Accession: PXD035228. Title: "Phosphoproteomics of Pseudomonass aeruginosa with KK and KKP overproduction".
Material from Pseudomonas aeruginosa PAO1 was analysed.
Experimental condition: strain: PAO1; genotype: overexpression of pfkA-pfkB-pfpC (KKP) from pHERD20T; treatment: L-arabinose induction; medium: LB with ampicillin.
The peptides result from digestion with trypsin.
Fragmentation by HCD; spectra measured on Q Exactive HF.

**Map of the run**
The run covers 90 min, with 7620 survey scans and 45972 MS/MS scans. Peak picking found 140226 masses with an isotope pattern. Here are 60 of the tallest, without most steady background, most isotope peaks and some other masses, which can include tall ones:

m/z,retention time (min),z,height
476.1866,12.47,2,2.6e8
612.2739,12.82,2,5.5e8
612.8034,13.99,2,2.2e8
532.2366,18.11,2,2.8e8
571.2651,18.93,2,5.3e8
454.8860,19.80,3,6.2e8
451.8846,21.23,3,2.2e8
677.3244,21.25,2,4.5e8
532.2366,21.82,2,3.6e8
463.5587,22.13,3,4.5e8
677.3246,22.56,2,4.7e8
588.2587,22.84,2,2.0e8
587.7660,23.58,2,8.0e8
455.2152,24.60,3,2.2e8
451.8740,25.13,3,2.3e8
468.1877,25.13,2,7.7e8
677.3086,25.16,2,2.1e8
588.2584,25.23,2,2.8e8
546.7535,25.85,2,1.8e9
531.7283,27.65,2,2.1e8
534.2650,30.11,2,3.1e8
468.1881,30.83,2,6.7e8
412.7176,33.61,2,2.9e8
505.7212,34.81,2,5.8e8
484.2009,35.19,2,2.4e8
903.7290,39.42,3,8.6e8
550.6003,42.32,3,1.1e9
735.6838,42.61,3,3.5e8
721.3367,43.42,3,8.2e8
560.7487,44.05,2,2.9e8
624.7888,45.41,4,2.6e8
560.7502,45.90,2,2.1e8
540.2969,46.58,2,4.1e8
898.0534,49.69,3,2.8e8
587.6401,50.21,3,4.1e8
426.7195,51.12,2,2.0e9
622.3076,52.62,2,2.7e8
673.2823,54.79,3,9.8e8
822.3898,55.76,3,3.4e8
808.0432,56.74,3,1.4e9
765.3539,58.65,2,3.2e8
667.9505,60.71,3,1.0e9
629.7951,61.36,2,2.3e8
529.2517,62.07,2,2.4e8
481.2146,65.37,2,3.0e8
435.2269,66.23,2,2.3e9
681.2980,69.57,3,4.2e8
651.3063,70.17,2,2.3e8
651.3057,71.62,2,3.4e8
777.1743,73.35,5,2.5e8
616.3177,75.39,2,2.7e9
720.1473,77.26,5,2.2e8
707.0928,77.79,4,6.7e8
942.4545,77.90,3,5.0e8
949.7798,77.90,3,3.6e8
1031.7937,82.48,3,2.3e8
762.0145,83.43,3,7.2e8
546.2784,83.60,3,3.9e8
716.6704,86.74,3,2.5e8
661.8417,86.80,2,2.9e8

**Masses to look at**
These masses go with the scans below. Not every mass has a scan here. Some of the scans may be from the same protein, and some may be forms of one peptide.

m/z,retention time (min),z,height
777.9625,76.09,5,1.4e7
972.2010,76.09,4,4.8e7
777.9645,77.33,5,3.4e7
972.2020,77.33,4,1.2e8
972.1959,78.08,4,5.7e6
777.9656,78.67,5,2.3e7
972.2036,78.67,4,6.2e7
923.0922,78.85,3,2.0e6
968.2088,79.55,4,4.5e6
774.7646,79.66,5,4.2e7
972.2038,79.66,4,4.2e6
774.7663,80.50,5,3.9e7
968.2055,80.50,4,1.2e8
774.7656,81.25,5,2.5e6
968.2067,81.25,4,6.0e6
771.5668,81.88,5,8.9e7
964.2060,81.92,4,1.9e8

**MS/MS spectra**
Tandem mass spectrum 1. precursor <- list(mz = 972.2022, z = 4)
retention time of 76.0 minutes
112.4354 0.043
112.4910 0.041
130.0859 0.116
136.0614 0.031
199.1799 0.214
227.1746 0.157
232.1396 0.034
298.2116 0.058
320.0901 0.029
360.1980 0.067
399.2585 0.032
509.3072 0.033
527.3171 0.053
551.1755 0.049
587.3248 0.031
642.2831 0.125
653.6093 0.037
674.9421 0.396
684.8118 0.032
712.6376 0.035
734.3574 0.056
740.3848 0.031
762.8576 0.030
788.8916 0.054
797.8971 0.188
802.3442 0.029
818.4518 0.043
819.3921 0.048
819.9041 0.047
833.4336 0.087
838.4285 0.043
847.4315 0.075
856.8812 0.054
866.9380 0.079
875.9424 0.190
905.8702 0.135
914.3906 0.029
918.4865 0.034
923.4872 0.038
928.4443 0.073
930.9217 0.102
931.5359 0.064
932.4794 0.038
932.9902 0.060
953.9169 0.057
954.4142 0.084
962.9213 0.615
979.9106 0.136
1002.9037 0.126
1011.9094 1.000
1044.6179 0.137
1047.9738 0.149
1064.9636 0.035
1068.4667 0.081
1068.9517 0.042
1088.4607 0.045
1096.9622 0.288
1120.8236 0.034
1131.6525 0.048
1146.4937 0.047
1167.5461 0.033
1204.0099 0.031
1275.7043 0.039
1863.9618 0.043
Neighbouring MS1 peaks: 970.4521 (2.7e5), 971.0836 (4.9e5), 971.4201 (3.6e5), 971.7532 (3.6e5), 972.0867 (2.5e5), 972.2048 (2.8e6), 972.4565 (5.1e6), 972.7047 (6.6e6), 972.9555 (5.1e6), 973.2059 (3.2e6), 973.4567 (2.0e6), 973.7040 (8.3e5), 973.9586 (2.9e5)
Annotation: 199.1799 is a2, 227.1746 is b2, 232.1396 is y2, 298.2116 is b3, 320.0901 is internal-GM[+15.9949]D, 360.1980 is y4, 399.2585 is b4, 509.3072 is b5-H2O, 527.3171 is b5, 587.3248 is y6, 674.9421 is y19+++, 712.6376 is y20+++, 734.3574 is y7, 740.3848 is b15++, 788.8916 is b16-H2O++, 797.8971 is b16++, 818.4518 is b8, 838.4285 is b17-H2O++, 847.4315 is b17++, 856.8812 is y17-H3PO4++, 866.9380 is b18-H2O++, 875.9424 is b18++, 905.8702 is y17++, 914.3906 is y18-H3PO4++, 928.4443 is y9, 931.5359 is b9, 932.4794 is b19++, 962.9213 is y19-H3PO4++, 979.9106 is y19-CH4SO++, 1002.9037 is y19-H2O++, 1011.9094 is y19++, 1044.6179 is b10, 1047.9738 is y21-H3PO4++, 1064.9636 is y21-CH4SO++, 1096.9622 is y21++, 1131.6525 is b11, 1146.4937 is y22++, 1204.0099 is y23++, 1275.7043 is b13, 1863.9618 is b19
First choice: LLATQPHGLISGSGM[+15.9949]DVGLPDGQMGNS[+79.9663]EVGHM[+15.9949]NLGAGR (99%)
From: 2,3-bisphosphoglycerate-independent phosphoglycerate mutase (gpmI, Q9HU53)

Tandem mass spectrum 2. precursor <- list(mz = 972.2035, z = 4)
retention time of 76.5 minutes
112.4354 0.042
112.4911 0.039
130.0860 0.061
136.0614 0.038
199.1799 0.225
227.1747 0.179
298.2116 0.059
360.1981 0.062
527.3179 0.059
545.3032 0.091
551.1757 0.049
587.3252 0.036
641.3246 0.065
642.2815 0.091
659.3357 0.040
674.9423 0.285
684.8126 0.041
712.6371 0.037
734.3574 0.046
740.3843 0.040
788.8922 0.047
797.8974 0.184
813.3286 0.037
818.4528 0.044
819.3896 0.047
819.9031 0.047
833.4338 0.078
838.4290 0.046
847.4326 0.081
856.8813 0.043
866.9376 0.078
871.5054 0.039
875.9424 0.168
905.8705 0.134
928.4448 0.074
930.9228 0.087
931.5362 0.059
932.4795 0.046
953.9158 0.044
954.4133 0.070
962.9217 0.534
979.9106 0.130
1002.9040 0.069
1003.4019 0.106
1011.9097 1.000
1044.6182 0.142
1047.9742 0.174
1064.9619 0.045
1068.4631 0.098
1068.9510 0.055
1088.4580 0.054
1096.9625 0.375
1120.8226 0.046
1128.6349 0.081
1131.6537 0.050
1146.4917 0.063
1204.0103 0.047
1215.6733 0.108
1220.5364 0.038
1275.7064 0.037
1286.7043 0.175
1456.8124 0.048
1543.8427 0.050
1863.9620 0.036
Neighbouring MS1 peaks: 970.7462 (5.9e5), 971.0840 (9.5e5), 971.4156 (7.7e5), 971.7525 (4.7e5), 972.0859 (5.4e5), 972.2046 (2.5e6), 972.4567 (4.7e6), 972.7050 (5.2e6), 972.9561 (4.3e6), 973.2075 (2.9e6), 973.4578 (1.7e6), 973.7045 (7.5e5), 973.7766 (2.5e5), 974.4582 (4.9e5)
The same precursor as scan 1. Shared peaks include that scan's y9, y17++, y19++, y19+++, y20+++, y21++, y22++ and y23++.
Annotation: 199.1799 is a2, 227.1747 is b2, 298.2116 is b3, 360.1981 is y4, 527.3179 is b5, 587.3252 is y6, 674.9423 is y19+++, 712.6371 is y20+++, 734.3574 is y7, 740.3843 is b15++, 788.8922 is b16-H2O++, 797.8974 is b16++, 813.3286 is y15++, 818.4528 is b8, 838.4290 is b17-H2O++, 847.4326 is b17++, 856.8813 is y17-H3PO4++, 866.9376 is b18-H2O++, 875.9424 is b18++, 905.8705 is y17++, 928.4448 is y9, 931.5362 is b9, 932.4795 is b19++, 962.9217 is y19-H3PO4++, 979.9106 is y19-CH4SO++, 1002.9040 is y19-H2O++, 1003.4019 is y19-NH3++, 1011.9097 is y19++, 1044.6182 is b10, 1047.9742 is y21-H3PO4++, 1064.9619 is y21-CH4SO++, 1088.4580 is y21-NH3++, 1096.9625 is y21++, 1131.6537 is b11, 1146.4917 is y22++, 1204.0103 is y23++, 1220.5364 is y36+++, 1275.7064 is b13, 1863.9620 is b19
First choice: LLATQPHGLISGSGM[+15.9949]DVGLPDGQMGNS[+79.9663]EVGHM[+15.9949]NLGAGR (99%)
From: 2,3-bisphosphoglycerate-independent phosphoglycerate mutase (gpmI, Q9HU53)

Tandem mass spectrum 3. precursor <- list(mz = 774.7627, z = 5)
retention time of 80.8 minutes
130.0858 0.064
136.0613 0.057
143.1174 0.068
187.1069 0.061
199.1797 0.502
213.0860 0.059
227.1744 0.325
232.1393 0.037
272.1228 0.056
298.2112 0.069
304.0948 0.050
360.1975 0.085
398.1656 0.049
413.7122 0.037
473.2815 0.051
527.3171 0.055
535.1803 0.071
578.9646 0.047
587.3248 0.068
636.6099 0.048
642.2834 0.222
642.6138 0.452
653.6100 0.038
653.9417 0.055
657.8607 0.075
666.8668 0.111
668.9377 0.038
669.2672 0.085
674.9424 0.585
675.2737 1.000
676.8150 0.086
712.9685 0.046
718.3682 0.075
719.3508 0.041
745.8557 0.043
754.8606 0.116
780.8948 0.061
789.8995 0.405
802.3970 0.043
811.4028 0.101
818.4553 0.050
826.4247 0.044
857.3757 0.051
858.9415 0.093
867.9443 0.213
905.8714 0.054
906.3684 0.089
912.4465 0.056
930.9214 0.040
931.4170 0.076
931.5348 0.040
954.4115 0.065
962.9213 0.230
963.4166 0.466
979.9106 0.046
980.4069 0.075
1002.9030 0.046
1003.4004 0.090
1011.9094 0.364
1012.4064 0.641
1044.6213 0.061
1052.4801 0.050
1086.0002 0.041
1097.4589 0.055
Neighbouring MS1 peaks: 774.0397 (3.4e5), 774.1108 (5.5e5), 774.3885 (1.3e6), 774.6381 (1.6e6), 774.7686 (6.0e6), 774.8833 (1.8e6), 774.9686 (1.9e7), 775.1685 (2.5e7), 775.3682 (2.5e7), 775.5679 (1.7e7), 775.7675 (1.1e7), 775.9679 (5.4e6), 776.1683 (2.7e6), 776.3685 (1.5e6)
Compared with scan 1, this peptide measures about 16.00 Da lighter. Shared peaks include scan 1's b9, b10, y2, y4, y6, y17++, y19++ and y19+++. Shifted by that mass, divided by the ion's charge: that scan's b16++ to 789.8995, b18++ to 867.9443, y7 to 718.3682, y9 to 912.4465.
Annotation: 199.1797 is a2, 213.0860 is internal-PD, 227.1744 is b2, 232.1393 is y2, 272.1228 is internal-DVG, 298.2112 is b3, 304.0948 is internal-GMD, 360.1975 is y4, 398.1656 is internal-PDGQ, 473.2815 is y5, 527.3171 is b5, 587.3248 is y6, 657.8607 is b14-H2O++, 666.8668 is b14++, 674.9424 is y19+++, 675.2737 is y19+++ iso1, 718.3682 is y7, 780.8948 is b16-H2O++, 789.8995 is b16++, 818.4553 is b8, 858.9415 is b18-H2O++, 867.9443 is b18++, 905.8714 is y17++, 906.3684 is y17++ iso1, 912.4465 is y9, 931.5348 is b9, 962.9213 is y19-H3PO4++, 963.4166 is y19-H3PO4++ iso1, 979.9106 is y19-CH4SO++, 980.4069 is y19-CH4SO++ iso1, 1002.9030 is y19-H2O++, 1003.4004 is y19-NH3++, 1011.9094 is y19++, 1012.4064 is y19++ iso1, 1044.6213 is b10
First choice: LLATQPHGLISGSGMDVGLPDGQM[+15.9949]GNS[+79.9663]EVGHMNLGAGR (90%)
From: 2,3-bisphosphoglycerate-independent phosphoglycerate mutase (gpmI, Q9HU53)

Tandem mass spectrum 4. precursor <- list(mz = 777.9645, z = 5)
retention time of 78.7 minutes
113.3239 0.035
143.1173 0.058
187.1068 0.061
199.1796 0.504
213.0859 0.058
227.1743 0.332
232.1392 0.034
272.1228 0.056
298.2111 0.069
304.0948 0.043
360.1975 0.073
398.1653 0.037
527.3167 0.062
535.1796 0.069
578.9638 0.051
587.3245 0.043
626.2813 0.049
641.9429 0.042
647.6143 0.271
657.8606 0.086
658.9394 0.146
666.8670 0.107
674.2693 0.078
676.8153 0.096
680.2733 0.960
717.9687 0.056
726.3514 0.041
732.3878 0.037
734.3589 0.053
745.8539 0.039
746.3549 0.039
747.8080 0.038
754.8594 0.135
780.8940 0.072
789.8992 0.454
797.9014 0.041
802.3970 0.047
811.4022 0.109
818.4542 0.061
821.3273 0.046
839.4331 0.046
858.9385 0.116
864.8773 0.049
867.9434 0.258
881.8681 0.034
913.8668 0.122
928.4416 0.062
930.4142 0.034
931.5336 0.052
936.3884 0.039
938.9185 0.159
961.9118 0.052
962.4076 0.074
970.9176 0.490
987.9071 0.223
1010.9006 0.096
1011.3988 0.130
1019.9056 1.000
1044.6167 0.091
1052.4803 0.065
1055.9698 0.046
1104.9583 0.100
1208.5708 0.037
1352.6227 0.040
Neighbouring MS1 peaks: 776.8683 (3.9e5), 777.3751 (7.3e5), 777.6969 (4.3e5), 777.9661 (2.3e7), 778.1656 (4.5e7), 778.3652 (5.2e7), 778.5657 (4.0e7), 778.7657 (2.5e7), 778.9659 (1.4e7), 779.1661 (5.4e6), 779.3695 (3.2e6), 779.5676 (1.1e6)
The same neutral mass as scan 2, at another charge, but 2 min later. A modification may sit on another residue here, which would move the fragments between the two sites. Shared peaks include scan 2's b5, b8, b9, b10, y4, y6, y7 and y9.
Annotation: 199.1796 is a2, 213.0859 is internal-PD, 227.1743 is b2, 232.1392 is y2, 272.1228 is internal-DVG, 298.2111 is b3, 304.0948 is internal-GMD, 360.1975 is y4, 398.1653 is internal-PDGQ, 527.3167 is b5, 587.3245 is y6, 657.8606 is b14-H2O++, 666.8670 is b14++, 680.2733 is y19+++, 717.9687 is y20+++, 732.3878 is b15++, 734.3589 is y7, 747.8080 is y14++, 780.8940 is b16-H2O++, 789.8992 is b16++, 818.4542 is b8, 821.3273 is y15++, 839.4331 is b17++, 858.9385 is b18-H2O++, 864.8773 is y17-H3PO4++, 867.9434 is b18++, 881.8681 is y17-CH4SO++, 913.8668 is y17++, 928.4416 is y9, 931.5336 is b9, 970.9176 is y19-H3PO4++, 987.9071 is y19-CH4SO++, 1010.9006 is y19-H2O++, 1011.3988 is y19-NH3++, 1019.9056 is y19++, 1044.6167 is b10, 1055.9698 is y21-H3PO4++, 1104.9583 is y21++
First choice: LLATQPHGLISGSGMDVGLPDGQM[+15.9949]GNS[+79.9663]EVGHM[+15.9949]NLGAGR (99%)
From: 2,3-bisphosphoglycerate-independent phosphoglycerate mutase (gpmI, Q9HU53)

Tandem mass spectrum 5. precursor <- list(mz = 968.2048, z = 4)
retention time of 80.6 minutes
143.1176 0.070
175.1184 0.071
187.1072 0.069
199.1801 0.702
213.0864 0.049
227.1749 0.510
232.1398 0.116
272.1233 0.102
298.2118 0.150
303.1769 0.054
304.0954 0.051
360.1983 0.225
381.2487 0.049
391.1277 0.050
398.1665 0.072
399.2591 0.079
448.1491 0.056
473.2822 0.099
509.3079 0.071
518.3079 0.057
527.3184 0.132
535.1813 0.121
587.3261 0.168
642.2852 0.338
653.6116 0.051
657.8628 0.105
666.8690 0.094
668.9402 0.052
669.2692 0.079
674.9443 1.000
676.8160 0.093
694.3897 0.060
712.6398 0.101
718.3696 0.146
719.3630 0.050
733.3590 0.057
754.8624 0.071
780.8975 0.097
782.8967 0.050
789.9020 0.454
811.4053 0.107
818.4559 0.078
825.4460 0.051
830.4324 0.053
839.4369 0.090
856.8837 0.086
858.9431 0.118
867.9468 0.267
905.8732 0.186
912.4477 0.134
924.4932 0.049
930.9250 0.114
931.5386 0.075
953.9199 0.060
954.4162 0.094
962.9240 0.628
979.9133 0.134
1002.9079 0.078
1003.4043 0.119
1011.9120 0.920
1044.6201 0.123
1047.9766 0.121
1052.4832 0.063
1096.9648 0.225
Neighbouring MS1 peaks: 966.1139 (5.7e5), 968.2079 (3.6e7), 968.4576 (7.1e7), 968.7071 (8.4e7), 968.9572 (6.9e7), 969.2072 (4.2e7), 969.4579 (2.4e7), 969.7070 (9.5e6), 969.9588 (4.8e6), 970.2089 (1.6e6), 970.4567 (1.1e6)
The same neutral mass as scan 3, in a different charge state and at about the same time. Recurring here: scan 3's y4, y5, y6, y7, y9, y17++, y19++ and y19+++.
Annotation: 175.1184 is y1, 199.1801 is a2, 213.0864 is internal-PD, 227.1749 is b2, 232.1398 is y2, 272.1233 is internal-DVG, 298.2118 is b3, 303.1769 is y3, 304.0954 is internal-GMD, 360.1983 is y4, 381.2487 is b4-H2O, 391.1277 is internal-SGMD, 398.1665 is internal-PDGQ, 399.2591 is b4, 448.1491 is internal-DGQM[+15.9949], 473.2822 is y5, 509.3079 is b5-H2O, 518.3079 is internal-PHGLI, 527.3184 is b5, 587.3261 is y6, 657.8628 is b14-H2O++, 666.8690 is b14++, 674.9443 is y19+++, 712.6398 is y20+++, 718.3696 is y7, 780.8975 is b16-H2O++, 789.9020 is b16++, 818.4559 is b8, 830.4324 is b17-H2O++, 839.4369 is b17++, 856.8837 is y17-H3PO4++, 858.9431 is b18-H2O++, 867.9468 is b18++, 905.8732 is y17++, 912.4477 is y9, 924.4932 is b19++, 931.5386 is b9, 962.9240 is y19-H3PO4++, 979.9133 is y19-CH4SO++, 1002.9079 is y19-H2O++, 1003.4043 is y19-NH3++, 1011.9120 is y19++, 1044.6201 is b10, 1047.9766 is y21-H3PO4++, 1096.9648 is y21++
First choice: LLATQPHGLISGSGMDVGLPDGQM[+15.9949]GNS[+79.9663]EVGHMNLGAGR (99%)
From: 2,3-bisphosphoglycerate-independent phosphoglycerate mutase (gpmI, Q9HU53)

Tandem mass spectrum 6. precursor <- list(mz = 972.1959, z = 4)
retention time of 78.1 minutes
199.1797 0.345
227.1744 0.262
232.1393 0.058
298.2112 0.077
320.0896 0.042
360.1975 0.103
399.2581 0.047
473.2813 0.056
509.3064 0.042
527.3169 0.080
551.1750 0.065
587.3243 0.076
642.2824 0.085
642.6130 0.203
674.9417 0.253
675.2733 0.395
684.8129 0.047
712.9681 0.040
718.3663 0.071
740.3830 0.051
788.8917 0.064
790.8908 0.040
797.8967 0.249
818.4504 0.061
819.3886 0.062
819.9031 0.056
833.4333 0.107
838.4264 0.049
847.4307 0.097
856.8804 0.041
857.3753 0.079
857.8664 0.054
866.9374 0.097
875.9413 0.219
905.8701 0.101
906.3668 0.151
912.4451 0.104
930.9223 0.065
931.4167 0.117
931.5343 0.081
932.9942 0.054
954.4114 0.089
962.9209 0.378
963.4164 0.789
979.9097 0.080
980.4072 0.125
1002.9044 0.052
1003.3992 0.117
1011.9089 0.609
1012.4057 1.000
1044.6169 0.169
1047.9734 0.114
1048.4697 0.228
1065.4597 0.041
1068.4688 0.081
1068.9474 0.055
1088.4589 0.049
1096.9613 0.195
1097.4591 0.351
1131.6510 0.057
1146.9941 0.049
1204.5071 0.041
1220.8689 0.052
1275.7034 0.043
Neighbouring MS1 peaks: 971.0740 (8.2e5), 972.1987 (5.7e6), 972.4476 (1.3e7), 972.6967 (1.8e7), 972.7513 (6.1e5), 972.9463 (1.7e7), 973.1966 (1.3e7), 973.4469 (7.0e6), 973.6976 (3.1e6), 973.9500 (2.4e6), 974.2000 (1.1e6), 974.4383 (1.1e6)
Same precursor as scan 1, but 2 min later. A modification may sit on another residue here, which would move the fragments between the two sites. The peaks in common include that scan's b18++, y2, y4, y6, y17++, y19++, y19+++ and y21++.
Annotation: 199.1797 is a2, 227.1744 is b2, 232.1393 is y2, 298.2112 is b3, 320.0896 is internal-GM[+15.9949]D, 360.1975 is y4, 399.2581 is b4, 473.2813 is y5, 509.3064 is b5-H2O, 527.3169 is b5, 587.3243 is y6, 674.9417 is y19+++, 675.2733 is y19+++ iso1, 718.3663 is y7, 740.3830 is b15++, 788.8917 is b16-H2O++, 797.8967 is b16++, 818.4504 is b8, 838.4264 is b17-H2O++, 847.4307 is b17++, 856.8804 is y17-H3PO4++, 857.3753 is y17-H3PO4++ iso1, 866.9374 is b18-H2O++, 875.9413 is b18++, 905.8701 is y17++, 906.3668 is y17++ iso1, 912.4451 is y9, 931.5343 is b9, 962.9209 is y19-H3PO4++, 963.4164 is y19-H3PO4++ iso1, 979.9097 is y19-CH4SO++, 980.4072 is y19-CH4SO++ iso1, 1002.9044 is y19-H2O++, 1003.3992 is y19-NH3++, 1011.9089 is y19++, 1012.4057 is y19++ iso1, 1044.6169 is b10, 1047.9734 is y21-H3PO4++, 1048.4697 is y21-H3PO4++ iso1, 1096.9613 is y21++, 1097.4591 is y21++ iso1, 1131.6510 is b11, 1275.7034 is b13
First choice: LLATQPHGLISGSGM[+15.9949]DVGLPDGQM[+15.9949]GNS[+79.9663]EVGHMNLGAGR (99%)
From: 2,3-bisphosphoglycerate-independent phosphoglycerate mutase (gpmI, Q9HU53)

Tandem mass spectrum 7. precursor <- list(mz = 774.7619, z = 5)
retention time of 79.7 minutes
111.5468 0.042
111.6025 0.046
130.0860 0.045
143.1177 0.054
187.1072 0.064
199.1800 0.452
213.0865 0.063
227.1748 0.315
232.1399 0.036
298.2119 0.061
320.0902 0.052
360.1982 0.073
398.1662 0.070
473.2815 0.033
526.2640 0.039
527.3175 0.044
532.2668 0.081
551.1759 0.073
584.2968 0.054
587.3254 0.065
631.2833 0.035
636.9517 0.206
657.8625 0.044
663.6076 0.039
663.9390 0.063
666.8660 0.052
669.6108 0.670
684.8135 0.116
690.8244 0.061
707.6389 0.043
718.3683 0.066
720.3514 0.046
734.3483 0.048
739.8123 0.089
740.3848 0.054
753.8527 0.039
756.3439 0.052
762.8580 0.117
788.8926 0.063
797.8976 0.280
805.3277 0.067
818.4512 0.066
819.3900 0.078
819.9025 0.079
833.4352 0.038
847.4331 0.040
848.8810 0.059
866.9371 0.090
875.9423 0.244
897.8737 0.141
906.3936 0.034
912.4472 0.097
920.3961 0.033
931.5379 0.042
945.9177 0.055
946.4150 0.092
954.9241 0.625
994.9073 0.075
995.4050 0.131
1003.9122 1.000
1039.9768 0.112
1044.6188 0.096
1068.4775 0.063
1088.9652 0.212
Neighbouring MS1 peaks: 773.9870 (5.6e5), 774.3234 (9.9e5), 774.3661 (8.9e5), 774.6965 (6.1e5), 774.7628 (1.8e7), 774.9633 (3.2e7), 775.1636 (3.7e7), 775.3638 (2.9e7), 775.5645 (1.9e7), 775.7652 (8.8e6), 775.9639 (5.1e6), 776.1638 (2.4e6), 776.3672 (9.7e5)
The same precursor as scan 3. A modification may sit on another residue here, which would move the fragments between the two sites. Shared peaks include that scan's b10, b14++, y2, y4, y5, y6, y7 and y9.
Annotation: 199.1800 is a2, 213.0865 is internal-PD, 227.1748 is b2, 232.1399 is y2, 298.2119 is b3, 320.0902 is internal-GM[+15.9949]D, 360.1982 is y4, 398.1662 is internal-PDGQ, 473.2815 is y5, 527.3175 is b5, 587.3254 is y6, 657.8625 is b14-H2O++, 666.8660 is b14++, 669.6108 is y19+++, 690.8244 is y14-H3PO4++, 718.3683 is y7, 739.8123 is y14++, 740.3848 is b15++, 756.3439 is y15-H3PO4++, 788.8926 is b16-H2O++, 797.8976 is b16++, 805.3277 is y15++, 818.4512 is b8, 847.4331 is b17++, 848.8810 is y17-H3PO4++, 866.9371 is b18-H2O++, 875.9423 is b18++, 897.8737 is y17++, 906.3936 is y18-H3PO4++, 912.4472 is y9, 931.5379 is b9, 954.9241 is y19-H3PO4++, 994.9073 is y19-H2O++, 995.4050 is y19-NH3++, 1003.9122 is y19++, 1039.9768 is y21-H3PO4++, 1044.6188 is b10, 1088.9652 is y21++
First choice: LLATQPHGLISGSGM[+15.9949]DVGLPDGQMGNS[+79.9663]EVGHMNLGAGR (99%)
From: 2,3-bisphosphoglycerate-independent phosphoglycerate mutase (gpmI, Q9HU53)

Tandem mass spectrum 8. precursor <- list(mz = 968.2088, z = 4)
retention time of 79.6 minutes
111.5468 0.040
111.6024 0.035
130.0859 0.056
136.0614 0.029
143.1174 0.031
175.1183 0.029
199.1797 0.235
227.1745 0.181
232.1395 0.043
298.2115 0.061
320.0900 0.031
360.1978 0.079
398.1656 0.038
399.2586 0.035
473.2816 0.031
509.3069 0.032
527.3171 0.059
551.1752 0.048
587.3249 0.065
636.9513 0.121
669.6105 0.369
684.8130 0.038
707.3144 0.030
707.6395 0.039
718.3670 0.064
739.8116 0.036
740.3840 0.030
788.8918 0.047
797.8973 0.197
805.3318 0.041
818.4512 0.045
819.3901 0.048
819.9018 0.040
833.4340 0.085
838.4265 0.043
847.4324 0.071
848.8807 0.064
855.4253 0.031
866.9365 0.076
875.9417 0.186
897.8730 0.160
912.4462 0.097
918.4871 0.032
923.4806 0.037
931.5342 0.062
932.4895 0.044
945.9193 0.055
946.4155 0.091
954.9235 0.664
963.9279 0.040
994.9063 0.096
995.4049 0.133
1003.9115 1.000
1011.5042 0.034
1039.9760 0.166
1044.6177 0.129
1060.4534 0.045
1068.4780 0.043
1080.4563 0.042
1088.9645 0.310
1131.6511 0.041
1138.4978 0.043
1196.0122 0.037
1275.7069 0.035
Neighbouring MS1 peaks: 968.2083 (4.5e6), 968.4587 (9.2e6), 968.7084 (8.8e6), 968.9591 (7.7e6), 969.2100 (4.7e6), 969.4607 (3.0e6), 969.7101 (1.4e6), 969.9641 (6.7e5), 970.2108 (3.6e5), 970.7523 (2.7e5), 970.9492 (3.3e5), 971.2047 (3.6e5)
The same precursor as scan 5. A modification may sit on another residue here, which would move the fragments between the two sites. Shared peaks include scan 5's b10, y1, y2, y4, y5, y6, y7 and y9.
Annotation: 175.1183 is y1, 199.1797 is a2, 227.1745 is b2, 232.1395 is y2, 298.2115 is b3, 320.0900 is internal-GM[+15.9949]D, 360.1978 is y4, 398.1656 is internal-PDGQ, 399.2586 is b4, 473.2816 is y5, 509.3069 is b5-H2O, 527.3171 is b5, 587.3249 is y6, 669.6105 is y19+++, 718.3670 is y7, 739.8116 is y14++, 740.3840 is b15++, 788.8918 is b16-H2O++, 797.8973 is b16++, 805.3318 is y15++, 818.4512 is b8, 838.4265 is b17-H2O++, 847.4324 is b17++, 848.8807 is y17-H3PO4++, 855.4253 is y8, 866.9365 is b18-H2O++, 875.9417 is b18++, 897.8730 is y17++, 912.4462 is y9, 923.4806 is b19-H2O++, 931.5342 is b9, 932.4895 is b19++, 954.9235 is y19-H3PO4++, 994.9063 is y19-H2O++, 995.4049 is y19-NH3++, 1003.9115 is y19++, 1011.5042 is y10, 1039.9760 is y21-H3PO4++, 1044.6177 is b10, 1060.4534 is y20++, 1080.4563 is y21-NH3++, 1088.9645 is y21++, 1131.6511 is b11, 1138.4978 is y22++, 1196.0122 is y23++, 1275.7069 is b13
First choice: LLATQPHGLISGSGM[+15.9949]DVGLPDGQMGNS[+79.9663]EVGHMNLGAGR (90%)
From: 2,3-bisphosphoglycerate-independent phosphoglycerate mutase (gpmI, Q9HU53)

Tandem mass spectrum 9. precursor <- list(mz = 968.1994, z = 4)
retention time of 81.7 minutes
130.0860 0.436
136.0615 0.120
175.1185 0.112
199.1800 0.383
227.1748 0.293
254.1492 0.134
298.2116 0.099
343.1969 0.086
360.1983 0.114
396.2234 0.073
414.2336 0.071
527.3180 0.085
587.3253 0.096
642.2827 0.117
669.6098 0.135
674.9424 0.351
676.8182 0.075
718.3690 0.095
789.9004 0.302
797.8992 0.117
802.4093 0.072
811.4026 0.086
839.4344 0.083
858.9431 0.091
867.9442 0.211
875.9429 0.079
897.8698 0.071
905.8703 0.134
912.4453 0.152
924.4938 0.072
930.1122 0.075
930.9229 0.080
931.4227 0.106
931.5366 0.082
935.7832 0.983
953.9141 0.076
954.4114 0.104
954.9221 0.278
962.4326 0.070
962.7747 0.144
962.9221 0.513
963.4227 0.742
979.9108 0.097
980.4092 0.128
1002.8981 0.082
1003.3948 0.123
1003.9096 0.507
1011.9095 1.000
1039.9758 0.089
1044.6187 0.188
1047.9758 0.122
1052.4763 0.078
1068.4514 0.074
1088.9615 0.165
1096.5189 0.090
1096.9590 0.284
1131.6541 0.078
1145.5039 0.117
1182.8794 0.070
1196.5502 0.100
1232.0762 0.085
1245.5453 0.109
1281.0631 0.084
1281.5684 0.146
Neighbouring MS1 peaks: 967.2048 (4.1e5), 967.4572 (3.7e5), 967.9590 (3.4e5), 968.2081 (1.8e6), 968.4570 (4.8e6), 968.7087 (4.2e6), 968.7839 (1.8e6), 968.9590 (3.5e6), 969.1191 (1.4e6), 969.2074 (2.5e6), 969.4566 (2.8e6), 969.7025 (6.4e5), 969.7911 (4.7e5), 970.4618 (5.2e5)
The same neutral mass as scan 7, at another charge, but 2 min later. A modification may sit on another residue here, which would move the fragments between the two sites. Recurring here: scan 7's b3, b5, b9, b10, y4, y6, y7 and y9.
Annotation: 175.1185 is y1, 199.1800 is a2, 227.1748 is b2, 298.2116 is b3, 360.1983 is y4, 414.2336 is internal-LATQ, 527.3180 is b5, 587.3253 is y6, 674.9424 is y19+++, 718.3690 is y7, 789.9004 is b16++, 839.4344 is b17++, 858.9431 is b18-H2O++, 867.9442 is b18++, 905.8703 is y17++, 912.4453 is y9, 924.4938 is b19++, 931.5366 is b9, 962.9221 is y19-H3PO4++, 963.4227 is y19-H3PO4++ iso1, 979.9108 is y19-CH4SO++, 980.4092 is y19-CH4SO++ iso1, 1002.8981 is y19-H2O++, 1003.3948 is y19-NH3++, 1011.9095 is y19++, 1044.6187 is b10, 1047.9758 is y21-H3PO4++, 1068.4514 is y20++, 1096.9590 is y21++, 1131.6541 is b11
First choice: LLATQPHGLISGSGMDVGLPDGQM[+15.9949]GNS[+79.9663]EVGHMNLGAGR (90%)
From: 2,3-bisphosphoglycerate-independent phosphoglycerate mutase (gpmI, Q9HU53)

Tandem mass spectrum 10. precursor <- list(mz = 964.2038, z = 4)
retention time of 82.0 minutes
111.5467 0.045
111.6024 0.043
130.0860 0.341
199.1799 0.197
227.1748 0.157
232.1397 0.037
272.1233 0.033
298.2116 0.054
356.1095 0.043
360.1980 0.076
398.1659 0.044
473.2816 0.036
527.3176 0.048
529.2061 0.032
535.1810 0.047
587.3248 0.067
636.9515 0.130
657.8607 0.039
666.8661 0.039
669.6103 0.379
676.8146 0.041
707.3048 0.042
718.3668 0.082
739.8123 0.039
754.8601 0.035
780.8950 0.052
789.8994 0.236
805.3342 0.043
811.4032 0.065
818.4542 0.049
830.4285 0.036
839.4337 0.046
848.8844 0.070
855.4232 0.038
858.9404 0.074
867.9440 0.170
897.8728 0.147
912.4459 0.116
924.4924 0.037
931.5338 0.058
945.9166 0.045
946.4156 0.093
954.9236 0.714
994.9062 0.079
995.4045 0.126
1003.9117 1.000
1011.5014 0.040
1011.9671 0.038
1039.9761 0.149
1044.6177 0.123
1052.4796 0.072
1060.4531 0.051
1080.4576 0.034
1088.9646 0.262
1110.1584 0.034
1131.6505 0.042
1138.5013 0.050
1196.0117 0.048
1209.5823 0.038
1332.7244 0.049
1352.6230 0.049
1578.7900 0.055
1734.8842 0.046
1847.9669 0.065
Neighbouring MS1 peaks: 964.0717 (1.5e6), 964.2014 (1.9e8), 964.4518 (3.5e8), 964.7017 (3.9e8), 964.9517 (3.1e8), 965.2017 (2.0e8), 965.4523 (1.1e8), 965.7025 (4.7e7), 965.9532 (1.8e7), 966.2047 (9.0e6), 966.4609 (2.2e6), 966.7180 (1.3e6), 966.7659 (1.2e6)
Against scan 9, the neutral mass is about 15.98 Da lighter. The peaks in common include scan 9's b16++, b17++, b18++, b19++, y4, y6, y7 and y9. Shifted by that mass, divided by the ion's charge: scan 9's y17++ to 897.8728, y19++ to 1003.9117, y19+++ to 669.6103, y20++ to 1060.4531, y21++ to 1088.9646.
Annotation: 199.1799 is a2, 227.1748 is b2, 232.1397 is y2, 272.1233 is internal-DVG, 298.2116 is b3, 360.1980 is y4, 398.1659 is internal-PDGQ, 473.2816 is y5, 527.3176 is b5, 529.2061 is internal-PDGQM, 587.3248 is y6, 657.8607 is b14-H2O++, 666.8661 is b14++, 669.6103 is y19+++, 707.3048 is y20+++, 718.3668 is y7, 739.8123 is y14++, 780.8950 is b16-H2O++, 789.8994 is b16++, 805.3342 is y15++, 818.4542 is b8, 830.4285 is b17-H2O++, 839.4337 is b17++, 848.8844 is y17-H3PO4++, 855.4232 is y8, 858.9404 is b18-H2O++, 867.9440 is b18++, 897.8728 is y17++, 912.4459 is y9, 924.4924 is b19++, 931.5338 is b9, 954.9236 is y19-H3PO4++, 994.9062 is y19-H2O++, 995.4045 is y19-NH3++, 1003.9117 is y19++, 1039.9761 is y21-H3PO4++, 1044.6177 is b10, 1060.4531 is y20++, 1080.4576 is y21-NH3++, 1088.9646 is y21++, 1131.6505 is b11, 1138.5013 is y22++, 1196.0117 is y23++, 1209.5823 is y12-H3PO4, 1332.7244 is b14, 1578.7900 is b16, 1734.8842 is b18, 1847.9669 is b19
First choice: LLATQPHGLISGSGMDVGLPDGQMGNS[+79.9663]EVGHMNLGAGR (99%)
From: 2,3-bisphosphoglycerate-independent phosphoglycerate mutase (gpmI, Q9HU53)

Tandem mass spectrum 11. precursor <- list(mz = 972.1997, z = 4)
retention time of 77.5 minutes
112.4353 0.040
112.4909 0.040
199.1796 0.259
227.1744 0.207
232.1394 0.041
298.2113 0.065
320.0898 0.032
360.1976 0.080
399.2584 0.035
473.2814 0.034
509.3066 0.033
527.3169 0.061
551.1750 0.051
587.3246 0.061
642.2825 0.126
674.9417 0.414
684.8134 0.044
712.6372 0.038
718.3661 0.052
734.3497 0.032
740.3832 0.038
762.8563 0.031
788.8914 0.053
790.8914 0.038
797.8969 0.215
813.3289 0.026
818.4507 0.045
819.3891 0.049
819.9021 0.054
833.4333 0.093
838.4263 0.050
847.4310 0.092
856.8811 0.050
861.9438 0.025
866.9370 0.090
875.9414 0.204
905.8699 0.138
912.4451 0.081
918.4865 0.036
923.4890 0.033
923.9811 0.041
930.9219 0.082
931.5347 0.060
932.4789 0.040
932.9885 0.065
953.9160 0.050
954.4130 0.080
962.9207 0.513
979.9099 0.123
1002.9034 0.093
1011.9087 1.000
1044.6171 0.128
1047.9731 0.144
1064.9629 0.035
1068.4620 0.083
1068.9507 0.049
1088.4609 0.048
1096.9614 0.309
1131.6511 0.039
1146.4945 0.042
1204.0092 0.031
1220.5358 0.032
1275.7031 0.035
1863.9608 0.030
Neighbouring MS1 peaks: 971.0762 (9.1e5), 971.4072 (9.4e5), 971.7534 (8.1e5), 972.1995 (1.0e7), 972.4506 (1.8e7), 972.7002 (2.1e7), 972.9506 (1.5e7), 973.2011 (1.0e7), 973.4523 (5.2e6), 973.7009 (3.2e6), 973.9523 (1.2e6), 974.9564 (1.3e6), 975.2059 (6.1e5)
The same precursor as scan 1, but 2 min later. A modification may sit on another residue here, which would move the fragments between the two sites. The peaks in common include scan 1's y6, y17++, y19++, y19+++, y20+++, y21++, y22++ and y23++.
Annotation: 199.1796 is a2, 227.1744 is b2, 232.1394 is y2, 298.2113 is b3, 320.0898 is internal-GM[+15.9949]D, 360.1976 is y4, 399.2584 is b4, 473.2814 is y5, 509.3066 is b5-H2O, 527.3169 is b5, 587.3246 is y6, 674.9417 is y19+++, 712.6372 is y20+++, 718.3661 is y7, 740.3832 is b15++, 788.8914 is b16-H2O++, 797.8969 is b16++, 813.3289 is y15++, 818.4507 is b8, 838.4263 is b17-H2O++, 847.4310 is b17++, 856.8811 is y17-H3PO4++, 866.9370 is b18-H2O++, 875.9414 is b18++, 905.8699 is y17++, 912.4451 is y9, 931.5347 is b9, 932.4789 is b19++, 932.9885 is b19++ iso1, 962.9207 is y19-H3PO4++, 979.9099 is y19-CH4SO++, 1002.9034 is y19-H2O++, 1011.9087 is y19++, 1044.6171 is b10, 1047.9731 is y21-H3PO4++, 1064.9629 is y21-CH4SO++, 1096.9614 is y21++, 1131.6511 is b11, 1146.4945 is y22++, 1204.0092 is y23++, 1220.5358 is y36+++, 1275.7031 is b13, 1863.9608 is b19
First choice: LLATQPHGLISGSGM[+15.9949]DVGLPDGQM[+15.9949]GNS[+79.9663]EVGHMNLGAGR (98%)
From: 2,3-bisphosphoglycerate-independent phosphoglycerate mutase (gpmI, Q9HU53)

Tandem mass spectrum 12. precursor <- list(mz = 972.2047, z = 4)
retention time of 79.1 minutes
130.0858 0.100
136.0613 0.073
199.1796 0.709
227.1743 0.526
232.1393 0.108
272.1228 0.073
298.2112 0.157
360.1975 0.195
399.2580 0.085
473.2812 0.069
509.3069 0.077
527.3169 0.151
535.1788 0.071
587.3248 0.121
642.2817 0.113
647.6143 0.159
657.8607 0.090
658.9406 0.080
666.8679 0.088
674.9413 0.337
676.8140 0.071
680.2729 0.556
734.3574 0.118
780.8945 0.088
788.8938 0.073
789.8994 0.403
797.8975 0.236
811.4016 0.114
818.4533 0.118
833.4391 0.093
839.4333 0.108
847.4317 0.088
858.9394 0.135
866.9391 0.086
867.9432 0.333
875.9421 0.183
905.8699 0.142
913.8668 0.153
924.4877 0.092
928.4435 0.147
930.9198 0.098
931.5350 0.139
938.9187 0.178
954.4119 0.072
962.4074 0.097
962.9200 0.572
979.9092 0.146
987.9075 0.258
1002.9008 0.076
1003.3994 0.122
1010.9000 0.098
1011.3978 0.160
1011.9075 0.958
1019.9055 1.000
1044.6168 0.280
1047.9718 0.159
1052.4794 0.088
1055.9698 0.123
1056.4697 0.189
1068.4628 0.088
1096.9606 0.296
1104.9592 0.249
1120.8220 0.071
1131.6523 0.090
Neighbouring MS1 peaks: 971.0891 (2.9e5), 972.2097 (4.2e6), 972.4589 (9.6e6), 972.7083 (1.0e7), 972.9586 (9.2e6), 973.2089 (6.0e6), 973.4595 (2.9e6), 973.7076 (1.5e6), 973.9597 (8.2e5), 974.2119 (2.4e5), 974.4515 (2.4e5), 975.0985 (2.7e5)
The same neutral mass as scan 4, at another charge and at about the same time. A modification may sit on another residue here, which would move the fragments between the two sites. Recurring here: scan 4's b9, b10, b14++, y2, y4, y6, y7 and y9.
Annotation: 199.1796 is a2, 227.1743 is b2, 232.1393 is y2, 272.1228 is internal-DVG, 298.2112 is b3, 360.1975 is y4, 399.2580 is b4, 473.2812 is y5, 509.3069 is b5-H2O, 527.3169 is b5, 587.3248 is y6, 657.8607 is b14-H2O++, 666.8679 is b14++, 674.9413 is y19+++, 734.3574 is y7, 788.8938 is b16-H2O++, 797.8975 is b16++, 818.4533 is b8, 847.4317 is b17++, 866.9391 is b18-H2O++, 875.9421 is b18++, 905.8699 is y17++, 928.4435 is y9, 931.5350 is b9, 962.9200 is y19-H3PO4++, 979.9092 is y19-CH4SO++, 1002.9008 is y19-H2O++, 1003.3994 is y19-NH3++, 1011.9075 is y19++, 1044.6168 is b10, 1047.9718 is y21-H3PO4++, 1068.4628 is y20++, 1096.9606 is y21++, 1131.6523 is b11
First choice: LLATQPHGLISGSGM[+15.9949]DVGLPDGQMGNS[+79.9663]EVGHM[+15.9949]NLGAGR (85%); alternatively LLATQPHGLISGSGMDVGLPDGQM[+15.9949]GNS[+79.9663]EVGHM[+15.9949]NLGAGR (15%)
Positional isomers that this scan does not fully resolve.
From: 2,3-bisphosphoglycerate-independent phosphoglycerate mutase (gpmI, Q9HU53)

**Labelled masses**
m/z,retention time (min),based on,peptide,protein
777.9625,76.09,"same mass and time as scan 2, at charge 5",LLATQPHGLISGSGM[+15.9949]DVGLPDGQMGNS[+79.9663]EVGHM[+15.9949]NLGAGR,gpmI
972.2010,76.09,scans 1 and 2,LLATQPHGLISGSGM[+15.9949]DVGLPDGQMGNS[+79.9663]EVGHM[+15.9949]NLGAGR,gpmI
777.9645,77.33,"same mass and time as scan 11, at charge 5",LLATQPHGLISGSGM[+15.9949]DVGLPDGQM[+15.9949]GNS[+79.9663]EVGHMNLGAGR,gpmI
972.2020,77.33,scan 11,LLATQPHGLISGSGM[+15.9949]DVGLPDGQM[+15.9949]GNS[+79.9663]EVGHMNLGAGR,gpmI
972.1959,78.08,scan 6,LLATQPHGLISGSGM[+15.9949]DVGLPDGQM[+15.9949]GNS[+79.9663]EVGHMNLGAGR,gpmI
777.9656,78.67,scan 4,LLATQPHGLISGSGMDVGLPDGQM[+15.9949]GNS[+79.9663]EVGHM[+15.9949]NLGAGR,gpmI
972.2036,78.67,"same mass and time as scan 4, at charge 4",LLATQPHGLISGSGMDVGLPDGQM[+15.9949]GNS[+79.9663]EVGHM[+15.9949]NLGAGR,gpmI
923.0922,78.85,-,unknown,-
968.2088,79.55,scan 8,LLATQPHGLISGSGM[+15.9949]DVGLPDGQMGNS[+79.9663]EVGHMNLGAGR,gpmI
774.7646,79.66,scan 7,LLATQPHGLISGSGM[+15.9949]DVGLPDGQMGNS[+79.9663]EVGHMNLGAGR,gpmI
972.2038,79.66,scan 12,LLATQPHGLISGSGM[+15.9949]DVGLPDGQMGNS[+79.9663]EVGHM[+15.9949]NLGAGR (site uncertain),gpmI
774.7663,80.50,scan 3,LLATQPHGLISGSGMDVGLPDGQM[+15.9949]GNS[+79.9663]EVGHMNLGAGR,gpmI
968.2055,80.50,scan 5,LLATQPHGLISGSGMDVGLPDGQM[+15.9949]GNS[+79.9663]EVGHMNLGAGR,gpmI
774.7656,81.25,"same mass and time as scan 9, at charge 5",LLATQPHGLISGSGMDVGLPDGQM[+15.9949]GNS[+79.9663]EVGHMNLGAGR,gpmI
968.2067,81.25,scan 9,LLATQPHGLISGSGMDVGLPDGQM[+15.9949]GNS[+79.9663]EVGHMNLGAGR,gpmI
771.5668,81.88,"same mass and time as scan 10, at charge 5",LLATQPHGLISGSGMDVGLPDGQMGNS[+79.9663]EVGHMNLGAGR,gpmI
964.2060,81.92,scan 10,LLATQPHGLISGSGMDVGLPDGQMGNS[+79.9663]EVGHMNLGAGR,gpmI